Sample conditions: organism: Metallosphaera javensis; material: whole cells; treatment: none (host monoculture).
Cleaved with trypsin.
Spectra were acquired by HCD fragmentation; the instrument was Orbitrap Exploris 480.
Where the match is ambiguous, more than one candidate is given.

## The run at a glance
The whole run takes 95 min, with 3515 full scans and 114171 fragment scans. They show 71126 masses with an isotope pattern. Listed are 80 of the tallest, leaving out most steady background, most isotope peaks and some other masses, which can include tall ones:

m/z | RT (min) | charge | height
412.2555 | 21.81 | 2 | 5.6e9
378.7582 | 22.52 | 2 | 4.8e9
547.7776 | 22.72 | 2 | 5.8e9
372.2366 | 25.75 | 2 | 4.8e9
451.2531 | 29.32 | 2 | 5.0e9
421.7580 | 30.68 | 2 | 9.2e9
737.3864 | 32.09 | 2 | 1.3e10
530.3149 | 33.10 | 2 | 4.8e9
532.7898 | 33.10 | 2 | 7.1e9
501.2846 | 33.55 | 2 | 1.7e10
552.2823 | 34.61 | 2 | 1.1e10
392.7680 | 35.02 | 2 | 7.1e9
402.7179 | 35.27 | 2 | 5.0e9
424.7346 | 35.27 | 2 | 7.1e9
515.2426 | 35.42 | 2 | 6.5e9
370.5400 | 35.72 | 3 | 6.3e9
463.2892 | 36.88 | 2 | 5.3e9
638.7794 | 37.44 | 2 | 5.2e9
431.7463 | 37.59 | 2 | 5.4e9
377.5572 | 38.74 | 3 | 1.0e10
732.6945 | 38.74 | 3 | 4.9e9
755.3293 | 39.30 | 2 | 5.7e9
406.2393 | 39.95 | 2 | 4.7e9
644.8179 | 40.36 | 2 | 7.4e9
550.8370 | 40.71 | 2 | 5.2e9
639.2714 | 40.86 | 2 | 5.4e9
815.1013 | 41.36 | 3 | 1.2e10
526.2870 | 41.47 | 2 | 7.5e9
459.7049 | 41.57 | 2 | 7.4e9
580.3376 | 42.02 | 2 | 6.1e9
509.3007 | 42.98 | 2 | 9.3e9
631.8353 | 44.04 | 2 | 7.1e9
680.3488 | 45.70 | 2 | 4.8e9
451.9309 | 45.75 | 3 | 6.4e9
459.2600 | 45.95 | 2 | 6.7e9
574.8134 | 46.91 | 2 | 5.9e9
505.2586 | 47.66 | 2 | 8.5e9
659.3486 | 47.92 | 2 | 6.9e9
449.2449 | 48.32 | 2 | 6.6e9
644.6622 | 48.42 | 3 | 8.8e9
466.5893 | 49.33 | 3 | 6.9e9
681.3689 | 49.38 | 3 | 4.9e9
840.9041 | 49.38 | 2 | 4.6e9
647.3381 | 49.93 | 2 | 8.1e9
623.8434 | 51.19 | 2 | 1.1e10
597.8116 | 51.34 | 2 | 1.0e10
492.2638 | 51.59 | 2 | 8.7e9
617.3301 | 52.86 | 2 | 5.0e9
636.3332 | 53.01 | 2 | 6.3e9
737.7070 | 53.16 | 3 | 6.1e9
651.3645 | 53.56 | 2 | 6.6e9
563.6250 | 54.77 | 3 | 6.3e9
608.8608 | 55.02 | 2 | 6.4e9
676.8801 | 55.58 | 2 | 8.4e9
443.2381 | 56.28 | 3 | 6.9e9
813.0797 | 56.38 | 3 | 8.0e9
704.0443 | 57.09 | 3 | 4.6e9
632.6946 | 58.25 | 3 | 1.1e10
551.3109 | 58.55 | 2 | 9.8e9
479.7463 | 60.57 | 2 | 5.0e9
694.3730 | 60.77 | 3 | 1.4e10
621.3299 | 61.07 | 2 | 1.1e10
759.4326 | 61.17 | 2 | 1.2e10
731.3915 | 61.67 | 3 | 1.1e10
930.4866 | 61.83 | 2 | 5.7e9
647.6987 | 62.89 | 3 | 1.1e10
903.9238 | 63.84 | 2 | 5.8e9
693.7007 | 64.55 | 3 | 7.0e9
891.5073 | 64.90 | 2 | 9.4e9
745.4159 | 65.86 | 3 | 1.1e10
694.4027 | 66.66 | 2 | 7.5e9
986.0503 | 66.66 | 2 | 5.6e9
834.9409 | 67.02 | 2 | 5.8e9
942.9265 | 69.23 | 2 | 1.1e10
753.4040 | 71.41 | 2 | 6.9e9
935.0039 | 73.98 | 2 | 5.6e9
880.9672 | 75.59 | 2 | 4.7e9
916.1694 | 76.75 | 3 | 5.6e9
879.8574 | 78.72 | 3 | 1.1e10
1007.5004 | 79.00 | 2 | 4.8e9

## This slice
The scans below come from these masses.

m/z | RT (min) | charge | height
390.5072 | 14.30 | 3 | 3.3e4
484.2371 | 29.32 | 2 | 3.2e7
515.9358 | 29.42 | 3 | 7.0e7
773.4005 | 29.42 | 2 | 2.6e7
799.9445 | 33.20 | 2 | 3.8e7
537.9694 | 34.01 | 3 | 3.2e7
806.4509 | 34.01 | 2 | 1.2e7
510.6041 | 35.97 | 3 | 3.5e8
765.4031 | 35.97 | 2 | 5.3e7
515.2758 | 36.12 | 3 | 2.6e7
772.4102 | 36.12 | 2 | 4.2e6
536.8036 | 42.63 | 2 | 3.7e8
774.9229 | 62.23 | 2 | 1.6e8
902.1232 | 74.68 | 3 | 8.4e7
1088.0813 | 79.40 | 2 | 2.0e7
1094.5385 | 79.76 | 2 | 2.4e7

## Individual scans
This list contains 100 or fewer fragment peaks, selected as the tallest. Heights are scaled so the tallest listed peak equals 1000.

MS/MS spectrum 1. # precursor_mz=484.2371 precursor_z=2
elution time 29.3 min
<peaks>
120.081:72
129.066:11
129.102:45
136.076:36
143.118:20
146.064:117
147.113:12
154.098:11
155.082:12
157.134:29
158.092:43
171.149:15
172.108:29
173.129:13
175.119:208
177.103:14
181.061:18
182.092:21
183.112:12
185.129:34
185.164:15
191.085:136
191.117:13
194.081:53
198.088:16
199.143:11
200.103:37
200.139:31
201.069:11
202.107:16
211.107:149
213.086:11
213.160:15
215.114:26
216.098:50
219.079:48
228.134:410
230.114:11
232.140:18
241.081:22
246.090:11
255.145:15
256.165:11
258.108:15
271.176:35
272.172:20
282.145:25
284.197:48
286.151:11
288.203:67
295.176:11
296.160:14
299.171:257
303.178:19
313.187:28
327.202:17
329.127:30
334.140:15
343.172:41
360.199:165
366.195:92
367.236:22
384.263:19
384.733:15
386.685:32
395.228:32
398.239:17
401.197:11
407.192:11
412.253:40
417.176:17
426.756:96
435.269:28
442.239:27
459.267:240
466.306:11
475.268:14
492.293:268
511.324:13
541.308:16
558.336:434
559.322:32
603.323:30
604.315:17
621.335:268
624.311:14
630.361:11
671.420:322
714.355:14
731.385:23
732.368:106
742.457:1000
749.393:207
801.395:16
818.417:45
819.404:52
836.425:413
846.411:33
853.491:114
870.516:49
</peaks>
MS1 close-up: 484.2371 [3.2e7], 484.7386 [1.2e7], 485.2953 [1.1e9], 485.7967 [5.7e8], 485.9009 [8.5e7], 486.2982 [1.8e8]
Peptide call: MSQEGFIR (firm)
Matched peaks: imm F 120.081 | y1-NH3 158.092 | y1 175.119 | a2 191.085 | b2-H2O 201.069 | b2 219.079 | y2-NH3 271.176 | y2 288.203 | b3-H2O 329.127 | internal EGF 334.140 | y6-H2O++ 366.195 | y3 435.269 | y4-NH3 475.268 | y4 492.293 | y5-H2O 603.323 | y5 621.335 | y6-H2O 731.385 | y6-NH3 732.368 | y6 749.393 | y7-H2O 818.417 | y7-NH3 819.404 | y7 836.425

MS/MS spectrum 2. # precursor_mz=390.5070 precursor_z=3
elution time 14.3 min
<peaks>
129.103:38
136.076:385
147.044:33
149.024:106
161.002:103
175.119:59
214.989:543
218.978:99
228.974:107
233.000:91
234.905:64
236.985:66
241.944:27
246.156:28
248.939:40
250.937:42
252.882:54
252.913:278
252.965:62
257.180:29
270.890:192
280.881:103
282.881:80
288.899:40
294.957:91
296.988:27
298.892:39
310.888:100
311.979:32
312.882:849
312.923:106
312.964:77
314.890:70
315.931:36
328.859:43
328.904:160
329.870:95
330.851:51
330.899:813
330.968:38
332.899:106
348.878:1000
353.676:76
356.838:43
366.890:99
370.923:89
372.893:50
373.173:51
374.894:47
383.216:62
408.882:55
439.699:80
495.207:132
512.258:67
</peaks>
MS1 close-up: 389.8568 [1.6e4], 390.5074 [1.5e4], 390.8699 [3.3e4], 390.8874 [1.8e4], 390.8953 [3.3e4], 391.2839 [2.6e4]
Peptide call: YQGDGHEHAR (fair)
Matched peaks: imm Y 136.076 | y1 175.119 | y2 246.156 | y6++ 353.676 | y3 383.216 | y8++ 439.699 | y4 512.258

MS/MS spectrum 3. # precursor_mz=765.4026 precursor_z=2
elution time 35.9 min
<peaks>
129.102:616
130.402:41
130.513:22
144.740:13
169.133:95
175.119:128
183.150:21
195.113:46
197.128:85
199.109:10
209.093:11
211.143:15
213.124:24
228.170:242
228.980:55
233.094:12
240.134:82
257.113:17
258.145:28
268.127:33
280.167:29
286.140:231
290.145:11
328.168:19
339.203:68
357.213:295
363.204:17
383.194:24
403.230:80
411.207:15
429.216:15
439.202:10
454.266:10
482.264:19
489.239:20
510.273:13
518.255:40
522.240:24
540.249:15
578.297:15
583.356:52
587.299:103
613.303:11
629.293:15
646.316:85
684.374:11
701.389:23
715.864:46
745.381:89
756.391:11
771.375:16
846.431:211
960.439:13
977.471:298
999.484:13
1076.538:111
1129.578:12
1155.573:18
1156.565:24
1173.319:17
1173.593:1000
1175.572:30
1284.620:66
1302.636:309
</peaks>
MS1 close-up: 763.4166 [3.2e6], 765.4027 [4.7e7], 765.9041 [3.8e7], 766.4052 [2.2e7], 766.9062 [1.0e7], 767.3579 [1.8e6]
Peptide call: VKEPVMTVQDLDR (firm)
Matched peaks: internal PV-CO 169.133 | y1 175.119 | internal PV 197.128 | b2-NH3 211.143 | b2 228.170 | internal MT 233.094 | internal KE-H2O 240.134 | internal KE 258.145 | y2 290.145 | internal PVM 328.168 | b3-H2O 339.203 | b3 357.213 | y3 403.230 | internal PVMT 429.216 | b4 454.266 | y8++ 489.239 | y4 518.255 | y10-H2O++ 578.297 | y10++ 587.299 | y5-NH3 629.293 | y5 646.316 | b6 684.374 | y12++ 715.864 | y6 745.381 | parent-H2O++ 756.391 | y7 846.431 | y8-NH3 960.439 | y8 977.471 | y9 1076.538 | y10-H2O 1155.573 | y10-NH3 1156.565 | y10 1173.593 | y11-H2O 1284.620 | y11 1302.636

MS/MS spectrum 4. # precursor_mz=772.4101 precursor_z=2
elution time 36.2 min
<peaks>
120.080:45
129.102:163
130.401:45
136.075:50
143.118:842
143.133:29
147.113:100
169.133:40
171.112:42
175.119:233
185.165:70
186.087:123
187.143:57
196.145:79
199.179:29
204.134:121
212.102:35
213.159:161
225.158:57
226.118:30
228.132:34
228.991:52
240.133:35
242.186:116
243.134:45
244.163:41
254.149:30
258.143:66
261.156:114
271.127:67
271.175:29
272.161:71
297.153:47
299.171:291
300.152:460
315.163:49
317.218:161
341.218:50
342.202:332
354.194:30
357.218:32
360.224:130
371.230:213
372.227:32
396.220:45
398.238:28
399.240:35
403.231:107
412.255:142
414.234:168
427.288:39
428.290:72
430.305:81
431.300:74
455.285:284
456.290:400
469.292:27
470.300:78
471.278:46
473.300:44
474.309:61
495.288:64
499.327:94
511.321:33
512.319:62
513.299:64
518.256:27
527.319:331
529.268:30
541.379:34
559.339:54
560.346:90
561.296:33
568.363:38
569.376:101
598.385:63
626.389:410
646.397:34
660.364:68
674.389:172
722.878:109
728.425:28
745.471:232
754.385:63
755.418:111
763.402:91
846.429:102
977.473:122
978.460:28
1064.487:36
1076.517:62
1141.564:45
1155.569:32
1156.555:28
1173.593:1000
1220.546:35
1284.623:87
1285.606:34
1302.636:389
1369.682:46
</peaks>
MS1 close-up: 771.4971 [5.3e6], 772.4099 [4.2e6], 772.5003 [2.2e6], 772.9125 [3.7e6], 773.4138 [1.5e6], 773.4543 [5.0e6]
Relative to scan 3, the neutral mass is about 14.02 Da heavier. Recurring here: scan 3's y1, y3, y4, y7, y8, y10 and y11. Moved by the same mass, divided by the ion's charge: scan 3's b2 to 242.186, b3 to 371.230, y12++ to 722.878.
Peptide call: VK[+14.0157]EPVMTVQDLDR (good)
Matched peaks: y1 175.119 | b2-NH3 225.158 | b2 242.186 | b3 371.230 | y3 403.231 | y4 518.256 | y12++ 722.878 | parent-H2O++ 763.402 | y7 846.429 | y8 977.473 | y10-H2O 1155.569 | y10-NH3 1156.555 | y10 1173.593 | y11-H2O 1284.623 | y11-NH3 1285.606 | y11 1302.636

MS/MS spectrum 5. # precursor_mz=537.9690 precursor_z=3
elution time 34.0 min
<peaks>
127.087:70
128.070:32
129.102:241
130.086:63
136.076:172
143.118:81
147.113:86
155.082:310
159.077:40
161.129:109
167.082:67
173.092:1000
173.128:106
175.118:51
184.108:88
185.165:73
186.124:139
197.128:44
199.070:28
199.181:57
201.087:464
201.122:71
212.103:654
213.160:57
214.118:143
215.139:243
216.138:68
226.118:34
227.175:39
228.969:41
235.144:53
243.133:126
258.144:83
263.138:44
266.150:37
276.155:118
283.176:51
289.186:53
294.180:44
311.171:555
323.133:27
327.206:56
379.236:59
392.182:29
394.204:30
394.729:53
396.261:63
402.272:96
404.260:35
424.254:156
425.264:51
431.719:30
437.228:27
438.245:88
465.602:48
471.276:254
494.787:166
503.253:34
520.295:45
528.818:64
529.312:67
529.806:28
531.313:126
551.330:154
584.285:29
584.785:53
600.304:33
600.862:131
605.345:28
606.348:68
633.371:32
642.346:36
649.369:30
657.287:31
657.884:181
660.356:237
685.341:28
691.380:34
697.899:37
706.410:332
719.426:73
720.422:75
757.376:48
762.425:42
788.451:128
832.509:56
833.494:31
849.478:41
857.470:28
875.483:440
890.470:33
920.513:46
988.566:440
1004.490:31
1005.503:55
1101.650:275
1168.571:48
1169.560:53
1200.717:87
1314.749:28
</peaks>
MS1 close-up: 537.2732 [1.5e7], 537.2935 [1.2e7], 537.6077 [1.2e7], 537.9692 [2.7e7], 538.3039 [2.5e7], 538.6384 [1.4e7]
Peptide call: not identified

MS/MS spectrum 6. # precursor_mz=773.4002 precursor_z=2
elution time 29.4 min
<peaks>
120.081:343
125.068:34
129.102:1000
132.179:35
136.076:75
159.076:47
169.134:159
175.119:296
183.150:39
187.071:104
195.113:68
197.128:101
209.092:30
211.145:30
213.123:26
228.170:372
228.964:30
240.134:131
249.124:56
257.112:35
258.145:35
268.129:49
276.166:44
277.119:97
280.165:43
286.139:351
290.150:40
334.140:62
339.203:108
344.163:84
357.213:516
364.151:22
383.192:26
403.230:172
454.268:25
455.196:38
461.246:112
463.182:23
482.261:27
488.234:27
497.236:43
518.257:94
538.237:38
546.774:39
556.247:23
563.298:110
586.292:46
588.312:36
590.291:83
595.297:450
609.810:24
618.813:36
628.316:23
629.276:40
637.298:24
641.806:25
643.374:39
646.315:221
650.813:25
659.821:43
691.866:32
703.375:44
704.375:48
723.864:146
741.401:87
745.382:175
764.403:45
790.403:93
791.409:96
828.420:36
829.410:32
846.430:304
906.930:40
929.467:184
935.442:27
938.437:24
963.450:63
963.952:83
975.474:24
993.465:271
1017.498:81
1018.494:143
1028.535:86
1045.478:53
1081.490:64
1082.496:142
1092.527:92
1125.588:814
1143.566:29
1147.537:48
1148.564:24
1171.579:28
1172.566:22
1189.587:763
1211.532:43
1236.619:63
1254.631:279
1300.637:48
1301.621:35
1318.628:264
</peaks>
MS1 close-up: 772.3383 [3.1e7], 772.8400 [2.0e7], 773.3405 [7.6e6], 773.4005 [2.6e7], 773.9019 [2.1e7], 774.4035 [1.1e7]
Relative to scan 3, this peptide measures about 16.00 Da heavier. Recurring here: scan 3's b4, y1, y2, y3, y4, y5, y6 and y7. Shifted by that mass, divided by the ion's charge: that scan's y8 to 993.465, y8++ to 497.236, y9 to 1092.527, y10 to 1189.587, y10++ to 595.297.
Peptide call: VKEPVM[+15.9949]TVQDLDR (firm)
Matched peaks: internal PV-CO 169.134 | y1 175.119 | internal PV 197.128 | b2-NH3 211.145 | b2 228.170 | internal KE-H2O 240.134 | internal KE 258.145 | y2 290.150 | b3-H2O 339.203 | internal PVM[+15.9949] 344.163 | b3 357.213 | y3 403.230 | b4 454.268 | y8-H2O++ 488.234 | y8++ 497.236 | y4 518.257 | y9++ 546.774 | y10-CH4SO++ 563.298 | y10-H2O++ 586.292 | y10++ 595.297 | y5 646.315 | y11-H2O++ 650.813 | y11++ 659.821 | y12-CH4SO++ 691.866 | y12++ 723.864 | parent-CH4SO++ 741.401 | y6 745.382 | parent-H2O++ 764.403 | y7-H2O 828.420 | y7-NH3 829.410 | y7 846.430 | y8-CH4SO 929.467 | y8 993.465 | b9 1028.535 | y9 1092.527 | y10-CH4SO 1125.588 | b10 1143.566 | y10-H2O 1171.579 | y10-NH3 1172.566 | y10 1189.587 | y11-CH4SO 1254.631 | y11 1318.628
Likely interfering peptide: GEFESGM[+15.9949]SLEGQTR, 2+, precursor 772.34. Ions: b2 187.071 | y2 276.166 | b3 334.140 | y4 461.246 | b4 463.182 | y5 590.291 | y6 703.375 | y7 790.403 | y10 1081.490

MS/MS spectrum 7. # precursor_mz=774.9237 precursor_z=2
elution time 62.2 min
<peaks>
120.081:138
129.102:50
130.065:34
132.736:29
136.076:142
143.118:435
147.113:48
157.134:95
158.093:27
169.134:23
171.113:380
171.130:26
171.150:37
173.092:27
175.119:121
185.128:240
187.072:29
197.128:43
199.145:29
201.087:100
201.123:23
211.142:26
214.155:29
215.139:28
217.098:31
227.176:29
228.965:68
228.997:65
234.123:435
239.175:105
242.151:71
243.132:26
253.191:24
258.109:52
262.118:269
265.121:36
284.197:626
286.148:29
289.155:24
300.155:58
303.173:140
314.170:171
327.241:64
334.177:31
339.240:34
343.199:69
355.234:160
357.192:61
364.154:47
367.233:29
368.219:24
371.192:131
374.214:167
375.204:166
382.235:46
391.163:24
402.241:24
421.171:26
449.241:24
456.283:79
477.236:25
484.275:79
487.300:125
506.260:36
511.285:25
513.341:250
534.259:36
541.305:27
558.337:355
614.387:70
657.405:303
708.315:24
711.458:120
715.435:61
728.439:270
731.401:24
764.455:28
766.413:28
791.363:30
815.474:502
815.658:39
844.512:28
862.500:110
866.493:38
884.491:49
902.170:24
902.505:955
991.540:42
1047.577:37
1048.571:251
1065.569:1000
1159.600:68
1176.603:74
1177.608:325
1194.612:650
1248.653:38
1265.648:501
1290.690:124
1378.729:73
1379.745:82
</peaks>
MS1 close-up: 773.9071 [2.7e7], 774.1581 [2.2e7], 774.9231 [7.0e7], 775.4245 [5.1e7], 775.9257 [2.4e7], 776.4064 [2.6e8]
Peptide call: no peptide assigned

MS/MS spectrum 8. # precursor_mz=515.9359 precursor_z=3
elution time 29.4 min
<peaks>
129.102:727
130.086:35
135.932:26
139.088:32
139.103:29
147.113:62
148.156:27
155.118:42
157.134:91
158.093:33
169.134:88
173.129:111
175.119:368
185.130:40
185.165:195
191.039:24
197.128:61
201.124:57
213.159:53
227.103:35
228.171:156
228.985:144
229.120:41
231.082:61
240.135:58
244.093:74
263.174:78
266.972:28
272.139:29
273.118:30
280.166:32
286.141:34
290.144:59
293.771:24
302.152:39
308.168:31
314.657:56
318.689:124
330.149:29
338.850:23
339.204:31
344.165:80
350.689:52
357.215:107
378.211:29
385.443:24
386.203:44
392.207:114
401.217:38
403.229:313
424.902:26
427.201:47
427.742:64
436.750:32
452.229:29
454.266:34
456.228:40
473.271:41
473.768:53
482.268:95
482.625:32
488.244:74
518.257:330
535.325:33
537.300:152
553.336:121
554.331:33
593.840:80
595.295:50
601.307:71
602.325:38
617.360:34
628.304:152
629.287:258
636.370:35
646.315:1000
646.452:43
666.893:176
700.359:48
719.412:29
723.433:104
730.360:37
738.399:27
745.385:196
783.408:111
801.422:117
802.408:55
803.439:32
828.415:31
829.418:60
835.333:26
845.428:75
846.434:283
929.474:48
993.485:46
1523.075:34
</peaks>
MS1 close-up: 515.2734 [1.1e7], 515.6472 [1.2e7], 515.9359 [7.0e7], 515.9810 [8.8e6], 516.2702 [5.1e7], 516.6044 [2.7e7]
The same neutral mass as scan 6, at another charge and at about the same time. Shared peaks include scan 6's y1, y2, y3, y4, y5, y6, y7 and y10++.
Peptide call: VKEPVM[+15.9949]TVQDLDR (firm)
Matched peaks: y1-NH3 158.093 | internal PV-CO 169.134 | internal TV-CO 173.129 | y1 175.119 | internal PV 197.128 | internal TV 201.124 | internal EP 227.103 | b2 228.171 | internal DL 229.120 | internal QD 244.093 | y2-H2O 272.139 | y2-NH3 273.118 | y2 290.144 | y5-H2O++ 314.657 | b3-H2O 339.204 | internal PVM[+15.9949] 344.165 | b6++ 350.689 | b3 357.215 | y3-NH3 386.203 | b7-H2O++ 392.207 | b7++ 401.217 | y3 403.229 | b4 454.266 | y4 518.257 | b5-H2O 535.325 | b5 553.336 | y10++ 595.295 | y5-H2O 628.304 | y5-NH3 629.287 | b6-CH4SO 636.370 | y5 646.315 | y6 745.385 | b7-H2O 783.408 | b7 801.422 | y7-H2O 828.415 | y7 846.434 | y8-CH4SO 929.474

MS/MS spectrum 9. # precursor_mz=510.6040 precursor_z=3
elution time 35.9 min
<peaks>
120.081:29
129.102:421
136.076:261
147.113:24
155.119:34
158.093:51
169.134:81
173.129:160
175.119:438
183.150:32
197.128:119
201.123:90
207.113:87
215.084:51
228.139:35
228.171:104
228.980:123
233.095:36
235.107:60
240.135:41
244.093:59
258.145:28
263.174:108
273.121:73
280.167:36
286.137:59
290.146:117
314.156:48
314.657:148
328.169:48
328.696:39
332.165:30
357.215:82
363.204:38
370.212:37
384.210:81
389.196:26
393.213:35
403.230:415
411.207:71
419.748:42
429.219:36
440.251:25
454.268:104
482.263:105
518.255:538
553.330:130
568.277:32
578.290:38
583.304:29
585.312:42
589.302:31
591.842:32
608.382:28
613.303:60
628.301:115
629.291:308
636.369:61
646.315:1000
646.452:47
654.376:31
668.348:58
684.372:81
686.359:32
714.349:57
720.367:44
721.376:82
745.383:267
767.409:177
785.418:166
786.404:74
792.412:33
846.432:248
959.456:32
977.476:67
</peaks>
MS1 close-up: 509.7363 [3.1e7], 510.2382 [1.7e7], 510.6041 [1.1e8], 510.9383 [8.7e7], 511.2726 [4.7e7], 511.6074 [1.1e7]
Same neutral mass as scan 3, at another charge and at about the same time. Shared peaks include scan 3's y1, y2, y3, y4, y5, y6, y7 and y8.
Peptide call: VKEPVMTVQDLDR (firm)
Matched peaks: y1-NH3 158.093 | internal PV-CO 169.134 | internal TV-CO 173.129 | y1 175.119 | internal PV 197.128 | internal TV 201.123 | internal MT-H2O 215.084 | b2 228.171 | internal MT 233.095 | internal KE-H2O 240.135 | internal QD 244.093 | internal KE 258.145 | y2-NH3 273.121 | y2 290.146 | internal VMT-H2O 314.156 | y5-H2O++ 314.657 | internal PVM 328.169 | internal VMT 332.165 | b3 357.215 | b7-H2O++ 384.210 | b7++ 393.213 | y3 403.230 | internal PVMT 429.219 | b4 454.268 | y4 518.255 | b5 553.330 | y10-H2O++ 578.290 | y5-H2O 628.301 | y5-NH3 629.291 | y5 646.315 | b6 684.372 | y6 745.383 | b7-H2O 767.409 | b7 785.418 | y7 846.432 | y8-H2O 959.456 | y8 977.476

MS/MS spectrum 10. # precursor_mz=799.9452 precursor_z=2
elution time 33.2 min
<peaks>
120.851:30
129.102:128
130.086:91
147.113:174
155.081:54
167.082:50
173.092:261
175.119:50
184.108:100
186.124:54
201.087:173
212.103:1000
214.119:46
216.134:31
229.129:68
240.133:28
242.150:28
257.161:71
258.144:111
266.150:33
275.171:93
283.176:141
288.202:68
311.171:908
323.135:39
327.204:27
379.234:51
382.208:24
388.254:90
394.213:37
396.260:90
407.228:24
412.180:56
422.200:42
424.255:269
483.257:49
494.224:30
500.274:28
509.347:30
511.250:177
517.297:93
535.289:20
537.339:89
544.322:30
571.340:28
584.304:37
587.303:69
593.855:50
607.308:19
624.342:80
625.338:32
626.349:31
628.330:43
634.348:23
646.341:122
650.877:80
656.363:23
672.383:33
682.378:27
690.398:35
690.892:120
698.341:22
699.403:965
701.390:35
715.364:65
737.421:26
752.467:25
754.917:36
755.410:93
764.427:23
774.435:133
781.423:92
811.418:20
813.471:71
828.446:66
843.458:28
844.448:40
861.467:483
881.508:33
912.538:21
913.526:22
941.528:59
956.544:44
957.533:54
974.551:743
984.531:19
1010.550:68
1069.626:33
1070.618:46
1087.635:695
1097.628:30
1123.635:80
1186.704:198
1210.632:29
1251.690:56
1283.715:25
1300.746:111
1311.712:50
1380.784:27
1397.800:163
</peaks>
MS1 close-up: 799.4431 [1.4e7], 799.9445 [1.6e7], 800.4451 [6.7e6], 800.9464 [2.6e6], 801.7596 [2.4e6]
Peptide call: AEPNVILSKEELQK isolated at M+1 (firm)
Matched peaks: y1-H2O 129.102 | y1-NH3 130.086 | y1 147.113 | a2 173.092 | internal PN-CO 184.108 | internal NV-CO 186.124 | b2 201.087 | internal PN 212.103 | internal NV 214.119 | internal SK 216.134 | internal LQ 242.150 | y2-H2O 257.161 | y2-NH3 258.144 | y2 275.171 | internal PNV 311.171 | internal NVI 327.204 | y3 388.254 | b4 412.180 | internal PNVI 424.255 | a5 483.257 | b5-NH3 494.224 | y4-NH3 500.274 | b5 511.250 | y4 517.297 | internal PNVIL 537.339 | y9++ 544.322 | y10++ 593.855 | b6-NH3 607.308 | y5-H2O 628.330 | y5 646.341 | y11++ 650.877 | y12-H2O++ 690.398 | y12-NH3++ 690.892 | y12++ 699.403 | b7 737.421 | y13-H2O++ 754.917 | y13-NH3++ 755.410 | y6 774.435 | y7-H2O 843.458 | y7-NH3 844.448 | y7 861.467 | y8-H2O 956.544 | y8-NH3 957.533 | y8 974.551 | y9-H2O 1069.626 | y9-NH3 1070.618 | y9 1087.635 | y10 1186.704 | b11 1210.632 | y11-NH3 1283.715 | y11 1300.746 | y12-NH3 1380.784 | y12 1397.800

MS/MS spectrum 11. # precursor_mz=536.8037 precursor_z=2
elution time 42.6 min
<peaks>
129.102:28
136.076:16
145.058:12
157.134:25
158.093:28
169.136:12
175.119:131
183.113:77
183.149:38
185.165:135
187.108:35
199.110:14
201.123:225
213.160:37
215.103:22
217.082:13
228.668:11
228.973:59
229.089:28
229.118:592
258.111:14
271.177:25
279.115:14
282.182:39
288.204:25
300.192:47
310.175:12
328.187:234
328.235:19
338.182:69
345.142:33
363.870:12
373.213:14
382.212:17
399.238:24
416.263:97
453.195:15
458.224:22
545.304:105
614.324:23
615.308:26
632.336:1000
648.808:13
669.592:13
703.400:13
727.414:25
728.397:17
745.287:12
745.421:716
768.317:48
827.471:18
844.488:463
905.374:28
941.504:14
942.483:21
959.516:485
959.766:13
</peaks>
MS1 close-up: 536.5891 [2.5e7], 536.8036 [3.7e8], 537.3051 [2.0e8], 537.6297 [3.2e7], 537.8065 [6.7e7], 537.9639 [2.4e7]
Peptide call: IDVISEQLR (firm)
Matched peaks: y1-NH3 158.093 | y1 175.119 | internal VI-CO 185.165 | internal DV-CO 187.108 | a2 201.123 | internal VI 213.160 | internal DV 215.103 | internal SE 217.082 | b2 229.118 | internal EQ 258.111 | y2-NH3 271.177 | y2 288.204 | a3 300.192 | b3-H2O 310.175 | b3 328.187 | internal SEQ 345.142 | y6++ 373.213 | y3-NH3 399.238 | y3 416.263 | internal ISEQ 458.224 | y4 545.304 | y5-H2O 614.324 | y5-NH3 615.308 | y5 632.336 | y6-H2O 727.414 | y6-NH3 728.397 | y6 745.421 | y7 844.488 | y8-H2O 941.504 | y8-NH3 942.483 | y8 959.516

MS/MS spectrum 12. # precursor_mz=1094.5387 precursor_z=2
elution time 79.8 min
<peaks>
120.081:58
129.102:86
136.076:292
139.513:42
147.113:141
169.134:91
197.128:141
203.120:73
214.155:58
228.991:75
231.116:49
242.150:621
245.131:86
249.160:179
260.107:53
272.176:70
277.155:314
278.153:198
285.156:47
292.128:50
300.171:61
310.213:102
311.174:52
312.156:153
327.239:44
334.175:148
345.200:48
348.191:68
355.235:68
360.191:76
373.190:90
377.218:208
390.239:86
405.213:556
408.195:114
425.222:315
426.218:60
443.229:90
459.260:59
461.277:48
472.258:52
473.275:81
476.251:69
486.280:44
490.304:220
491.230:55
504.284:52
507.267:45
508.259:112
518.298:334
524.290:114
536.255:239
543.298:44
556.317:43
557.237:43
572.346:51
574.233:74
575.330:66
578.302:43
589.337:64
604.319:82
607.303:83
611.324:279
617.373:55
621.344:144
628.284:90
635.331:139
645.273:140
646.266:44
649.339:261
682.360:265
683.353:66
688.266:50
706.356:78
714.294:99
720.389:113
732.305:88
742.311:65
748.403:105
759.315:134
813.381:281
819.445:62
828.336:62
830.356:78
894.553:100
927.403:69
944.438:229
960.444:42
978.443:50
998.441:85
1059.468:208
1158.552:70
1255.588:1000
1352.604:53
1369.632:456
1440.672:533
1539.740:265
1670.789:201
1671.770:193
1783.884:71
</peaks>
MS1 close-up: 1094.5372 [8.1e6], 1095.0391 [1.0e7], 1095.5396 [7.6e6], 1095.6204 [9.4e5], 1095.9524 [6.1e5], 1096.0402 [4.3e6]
Peptide call: GAIYLMVANPVDMMASVFMK (firm)
Matched peaks: imm F 120.081 | y1-H2O 129.102 | imm Y 136.076 | y1 147.113 | internal PV-CO 169.134 | internal PV 197.128 | internal MV-CO 203.120 | a3 214.155 | internal MV 231.116 | b3 242.150 | internal LM 245.131 | internal IY-CO 249.160 | internal IY 277.155 | y2 278.153 | internal VAN 285.156 | internal NPV 311.174 | internal PVD 312.156 | internal SVF 334.175 | internal AIY 348.191 | a4 377.218 | internal IYL 390.239 | b4 405.213 | y3-NH3 408.195 | y3 425.222 | internal AIYL 461.277 | a5 490.304 | y4-NH3 507.267 | b5 518.298 | y4 524.290 | internal PVDMM 574.233 | y5 611.324 | a6 621.344 | internal PVDMMA 645.273 | b6 649.339 | y6 682.360 | b7 748.403 | b8 819.445 | y8 944.438 | y9 1059.468 | y11 1255.588 | y12-NH3 1352.604 | y12 1369.632 | y13 1440.672 | y14 1539.740 | y15 1670.789

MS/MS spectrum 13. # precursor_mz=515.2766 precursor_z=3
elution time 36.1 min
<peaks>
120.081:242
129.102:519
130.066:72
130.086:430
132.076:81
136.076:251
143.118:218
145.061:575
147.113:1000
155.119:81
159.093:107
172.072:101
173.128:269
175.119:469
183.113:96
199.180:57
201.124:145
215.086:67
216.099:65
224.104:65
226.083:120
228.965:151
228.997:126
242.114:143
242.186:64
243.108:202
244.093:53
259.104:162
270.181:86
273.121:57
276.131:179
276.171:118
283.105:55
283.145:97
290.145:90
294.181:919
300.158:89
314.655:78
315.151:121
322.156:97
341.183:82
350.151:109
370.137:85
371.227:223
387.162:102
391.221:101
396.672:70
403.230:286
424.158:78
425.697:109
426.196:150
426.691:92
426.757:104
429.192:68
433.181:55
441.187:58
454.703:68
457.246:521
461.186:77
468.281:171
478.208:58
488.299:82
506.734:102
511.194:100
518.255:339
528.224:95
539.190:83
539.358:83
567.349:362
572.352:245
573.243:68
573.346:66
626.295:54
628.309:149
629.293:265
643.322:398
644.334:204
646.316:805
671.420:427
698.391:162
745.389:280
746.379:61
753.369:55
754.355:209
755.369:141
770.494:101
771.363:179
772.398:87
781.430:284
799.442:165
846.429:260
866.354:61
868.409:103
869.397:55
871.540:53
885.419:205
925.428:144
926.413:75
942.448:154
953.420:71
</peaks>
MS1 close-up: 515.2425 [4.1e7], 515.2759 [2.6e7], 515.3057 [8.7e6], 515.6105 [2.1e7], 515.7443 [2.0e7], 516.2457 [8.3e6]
Same neutral mass as scan 4, at another charge and at about the same time. Recurring here: that scan's b2, b3, y1, y3, y4 and y7.
Peptide call: VK[+14.0157]EPVMTVQDLDR (good)
Matched peaks: y1 175.119 | b2 242.186 | y2-NH3 273.121 | y2 290.145 | y5-H2O++ 314.655 | y5-NH3++ 315.151 | b6-NH3++ 341.183 | b3 371.227 | b7-H2O++ 391.221 | y3 403.230 | b4 468.281 | y4 518.255 | a5 539.358 | b5 567.349 | y5-H2O 628.309 | y5-NH3 629.293 | y5 646.316 | b6 698.391 | y6 745.389 | b7-H2O 781.430 | b7 799.442 | y7 846.429

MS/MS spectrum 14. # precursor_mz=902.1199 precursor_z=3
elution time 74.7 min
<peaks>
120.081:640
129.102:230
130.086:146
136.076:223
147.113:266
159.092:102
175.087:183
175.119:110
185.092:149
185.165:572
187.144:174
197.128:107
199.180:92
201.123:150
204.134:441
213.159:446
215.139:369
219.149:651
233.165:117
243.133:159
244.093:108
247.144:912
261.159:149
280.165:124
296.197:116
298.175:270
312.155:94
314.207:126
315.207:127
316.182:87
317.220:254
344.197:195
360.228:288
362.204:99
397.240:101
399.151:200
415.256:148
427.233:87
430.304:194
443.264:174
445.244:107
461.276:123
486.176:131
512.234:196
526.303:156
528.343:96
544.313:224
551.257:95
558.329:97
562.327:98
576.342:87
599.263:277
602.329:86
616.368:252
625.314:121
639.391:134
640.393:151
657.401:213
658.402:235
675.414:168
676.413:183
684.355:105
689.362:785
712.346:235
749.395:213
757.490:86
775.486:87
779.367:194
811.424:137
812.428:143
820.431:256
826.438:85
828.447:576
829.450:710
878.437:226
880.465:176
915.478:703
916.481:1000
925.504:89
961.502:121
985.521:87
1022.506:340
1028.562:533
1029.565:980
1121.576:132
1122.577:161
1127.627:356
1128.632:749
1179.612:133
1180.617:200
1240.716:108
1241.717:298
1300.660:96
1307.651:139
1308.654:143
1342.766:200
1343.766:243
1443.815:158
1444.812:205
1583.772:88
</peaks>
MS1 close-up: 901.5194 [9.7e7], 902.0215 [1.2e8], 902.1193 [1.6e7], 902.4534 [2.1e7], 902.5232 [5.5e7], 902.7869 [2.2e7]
Peptide call: no reliable match
Some peaks fit a peptide that may have been co-isolated: VFLTTLVISPDGEIIGK, 2+, precursor 901.52. Ions: y1 147.113 | y2 204.134 | b2 247.144 | y3 317.220 | b3 360.228 | y4 430.304 | b4 461.276 | b5 562.327 | y6 616.368 | y8 828.447 | y9 915.478 | y10 1028.562 | y11 1127.627 | y12 1240.716

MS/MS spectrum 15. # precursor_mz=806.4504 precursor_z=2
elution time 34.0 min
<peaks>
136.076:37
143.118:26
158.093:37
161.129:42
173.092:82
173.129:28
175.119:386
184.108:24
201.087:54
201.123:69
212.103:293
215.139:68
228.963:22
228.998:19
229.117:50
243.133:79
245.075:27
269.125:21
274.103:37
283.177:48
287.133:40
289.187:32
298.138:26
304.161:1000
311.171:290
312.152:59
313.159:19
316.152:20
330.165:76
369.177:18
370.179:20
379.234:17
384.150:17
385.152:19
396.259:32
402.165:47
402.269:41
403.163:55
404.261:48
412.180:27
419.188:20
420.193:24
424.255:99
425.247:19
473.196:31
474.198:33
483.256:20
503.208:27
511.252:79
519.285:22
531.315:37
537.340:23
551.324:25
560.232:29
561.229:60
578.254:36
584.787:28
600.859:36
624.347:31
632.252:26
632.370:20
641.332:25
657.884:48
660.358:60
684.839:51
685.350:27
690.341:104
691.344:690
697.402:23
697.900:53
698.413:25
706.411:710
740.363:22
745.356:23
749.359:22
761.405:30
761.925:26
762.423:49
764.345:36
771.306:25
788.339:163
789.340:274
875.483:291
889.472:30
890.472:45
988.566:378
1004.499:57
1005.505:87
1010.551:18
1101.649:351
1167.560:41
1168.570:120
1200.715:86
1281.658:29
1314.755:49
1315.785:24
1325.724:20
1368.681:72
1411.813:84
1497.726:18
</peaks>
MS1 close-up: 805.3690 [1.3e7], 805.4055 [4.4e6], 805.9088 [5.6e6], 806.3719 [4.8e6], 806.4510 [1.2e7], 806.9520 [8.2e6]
Peptide call: unidentified

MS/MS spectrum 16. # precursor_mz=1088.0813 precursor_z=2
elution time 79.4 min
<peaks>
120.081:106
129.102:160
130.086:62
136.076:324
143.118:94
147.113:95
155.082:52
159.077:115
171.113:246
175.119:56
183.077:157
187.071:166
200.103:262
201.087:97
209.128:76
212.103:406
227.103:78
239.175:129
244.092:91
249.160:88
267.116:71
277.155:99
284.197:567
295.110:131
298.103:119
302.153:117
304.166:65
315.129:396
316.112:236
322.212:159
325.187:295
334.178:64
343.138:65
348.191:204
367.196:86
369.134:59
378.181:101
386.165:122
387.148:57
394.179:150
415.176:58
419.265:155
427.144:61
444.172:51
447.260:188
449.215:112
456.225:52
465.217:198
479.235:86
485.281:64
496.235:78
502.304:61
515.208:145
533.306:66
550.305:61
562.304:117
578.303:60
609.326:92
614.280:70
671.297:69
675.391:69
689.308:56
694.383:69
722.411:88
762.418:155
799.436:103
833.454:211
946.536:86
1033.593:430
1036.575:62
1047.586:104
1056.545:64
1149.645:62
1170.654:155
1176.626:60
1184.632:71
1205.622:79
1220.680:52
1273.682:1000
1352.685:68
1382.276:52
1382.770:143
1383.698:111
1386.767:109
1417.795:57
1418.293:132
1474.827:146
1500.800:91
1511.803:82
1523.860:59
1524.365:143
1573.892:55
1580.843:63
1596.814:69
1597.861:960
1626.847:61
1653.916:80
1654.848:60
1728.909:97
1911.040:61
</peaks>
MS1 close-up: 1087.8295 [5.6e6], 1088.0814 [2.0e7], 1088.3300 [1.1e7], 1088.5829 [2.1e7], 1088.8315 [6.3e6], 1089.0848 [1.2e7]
Peptide call: VAIYMPNLPETIASLLAC[+57.0215]AK (firm)
Matched peaks: y1-H2O 129.102 | y1-NH3 130.086 | imm Y 136.076 | a2 143.118 | y1 147.113 | b2 171.113 | b3 284.197 | internal PNL 325.187 | internal AIY 348.191 | y3 378.181 | a4 419.265 | b4 447.260 | y4 449.215 | internal MPNL 456.225 | internal AIYM 479.235 | a5 550.305 | y5 562.304 | b5 578.303 | y6 675.391 | y7 762.418 | y15++ 799.436 | y8 833.454 | y9 946.536 | y10 1047.586 | y11 1176.626 | y12 1273.682 | y13 1386.767 | y15-NH3 1580.843 | y15 1597.861 | y16 1728.909

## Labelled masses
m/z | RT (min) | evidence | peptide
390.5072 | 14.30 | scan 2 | YQGDGHEHAR (uncertain)
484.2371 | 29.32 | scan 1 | MSQEGFIR
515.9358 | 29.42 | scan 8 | VKEPVM[+15.9949]TVQDLDR
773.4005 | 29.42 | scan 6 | VKEPVM[+15.9949]TVQDLDR
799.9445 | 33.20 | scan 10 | AEPNVILSKEELQK isolated at M+1
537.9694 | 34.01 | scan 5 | unassigned
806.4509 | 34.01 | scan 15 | unassigned
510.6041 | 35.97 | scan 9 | VKEPVMTVQDLDR
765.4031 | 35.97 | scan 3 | VKEPVMTVQDLDR
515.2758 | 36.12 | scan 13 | VK[+14.0157]EPVMTVQDLDR
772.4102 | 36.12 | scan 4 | VK[+14.0157]EPVMTVQDLDR
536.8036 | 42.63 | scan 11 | IDVISEQLR
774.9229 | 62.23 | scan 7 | unassigned
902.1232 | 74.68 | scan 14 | unassigned
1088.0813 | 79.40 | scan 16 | VAIYMPNLPETIASLLAC[+57.0215]AK
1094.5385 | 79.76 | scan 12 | GAIYLMVANPVDMMASVFMK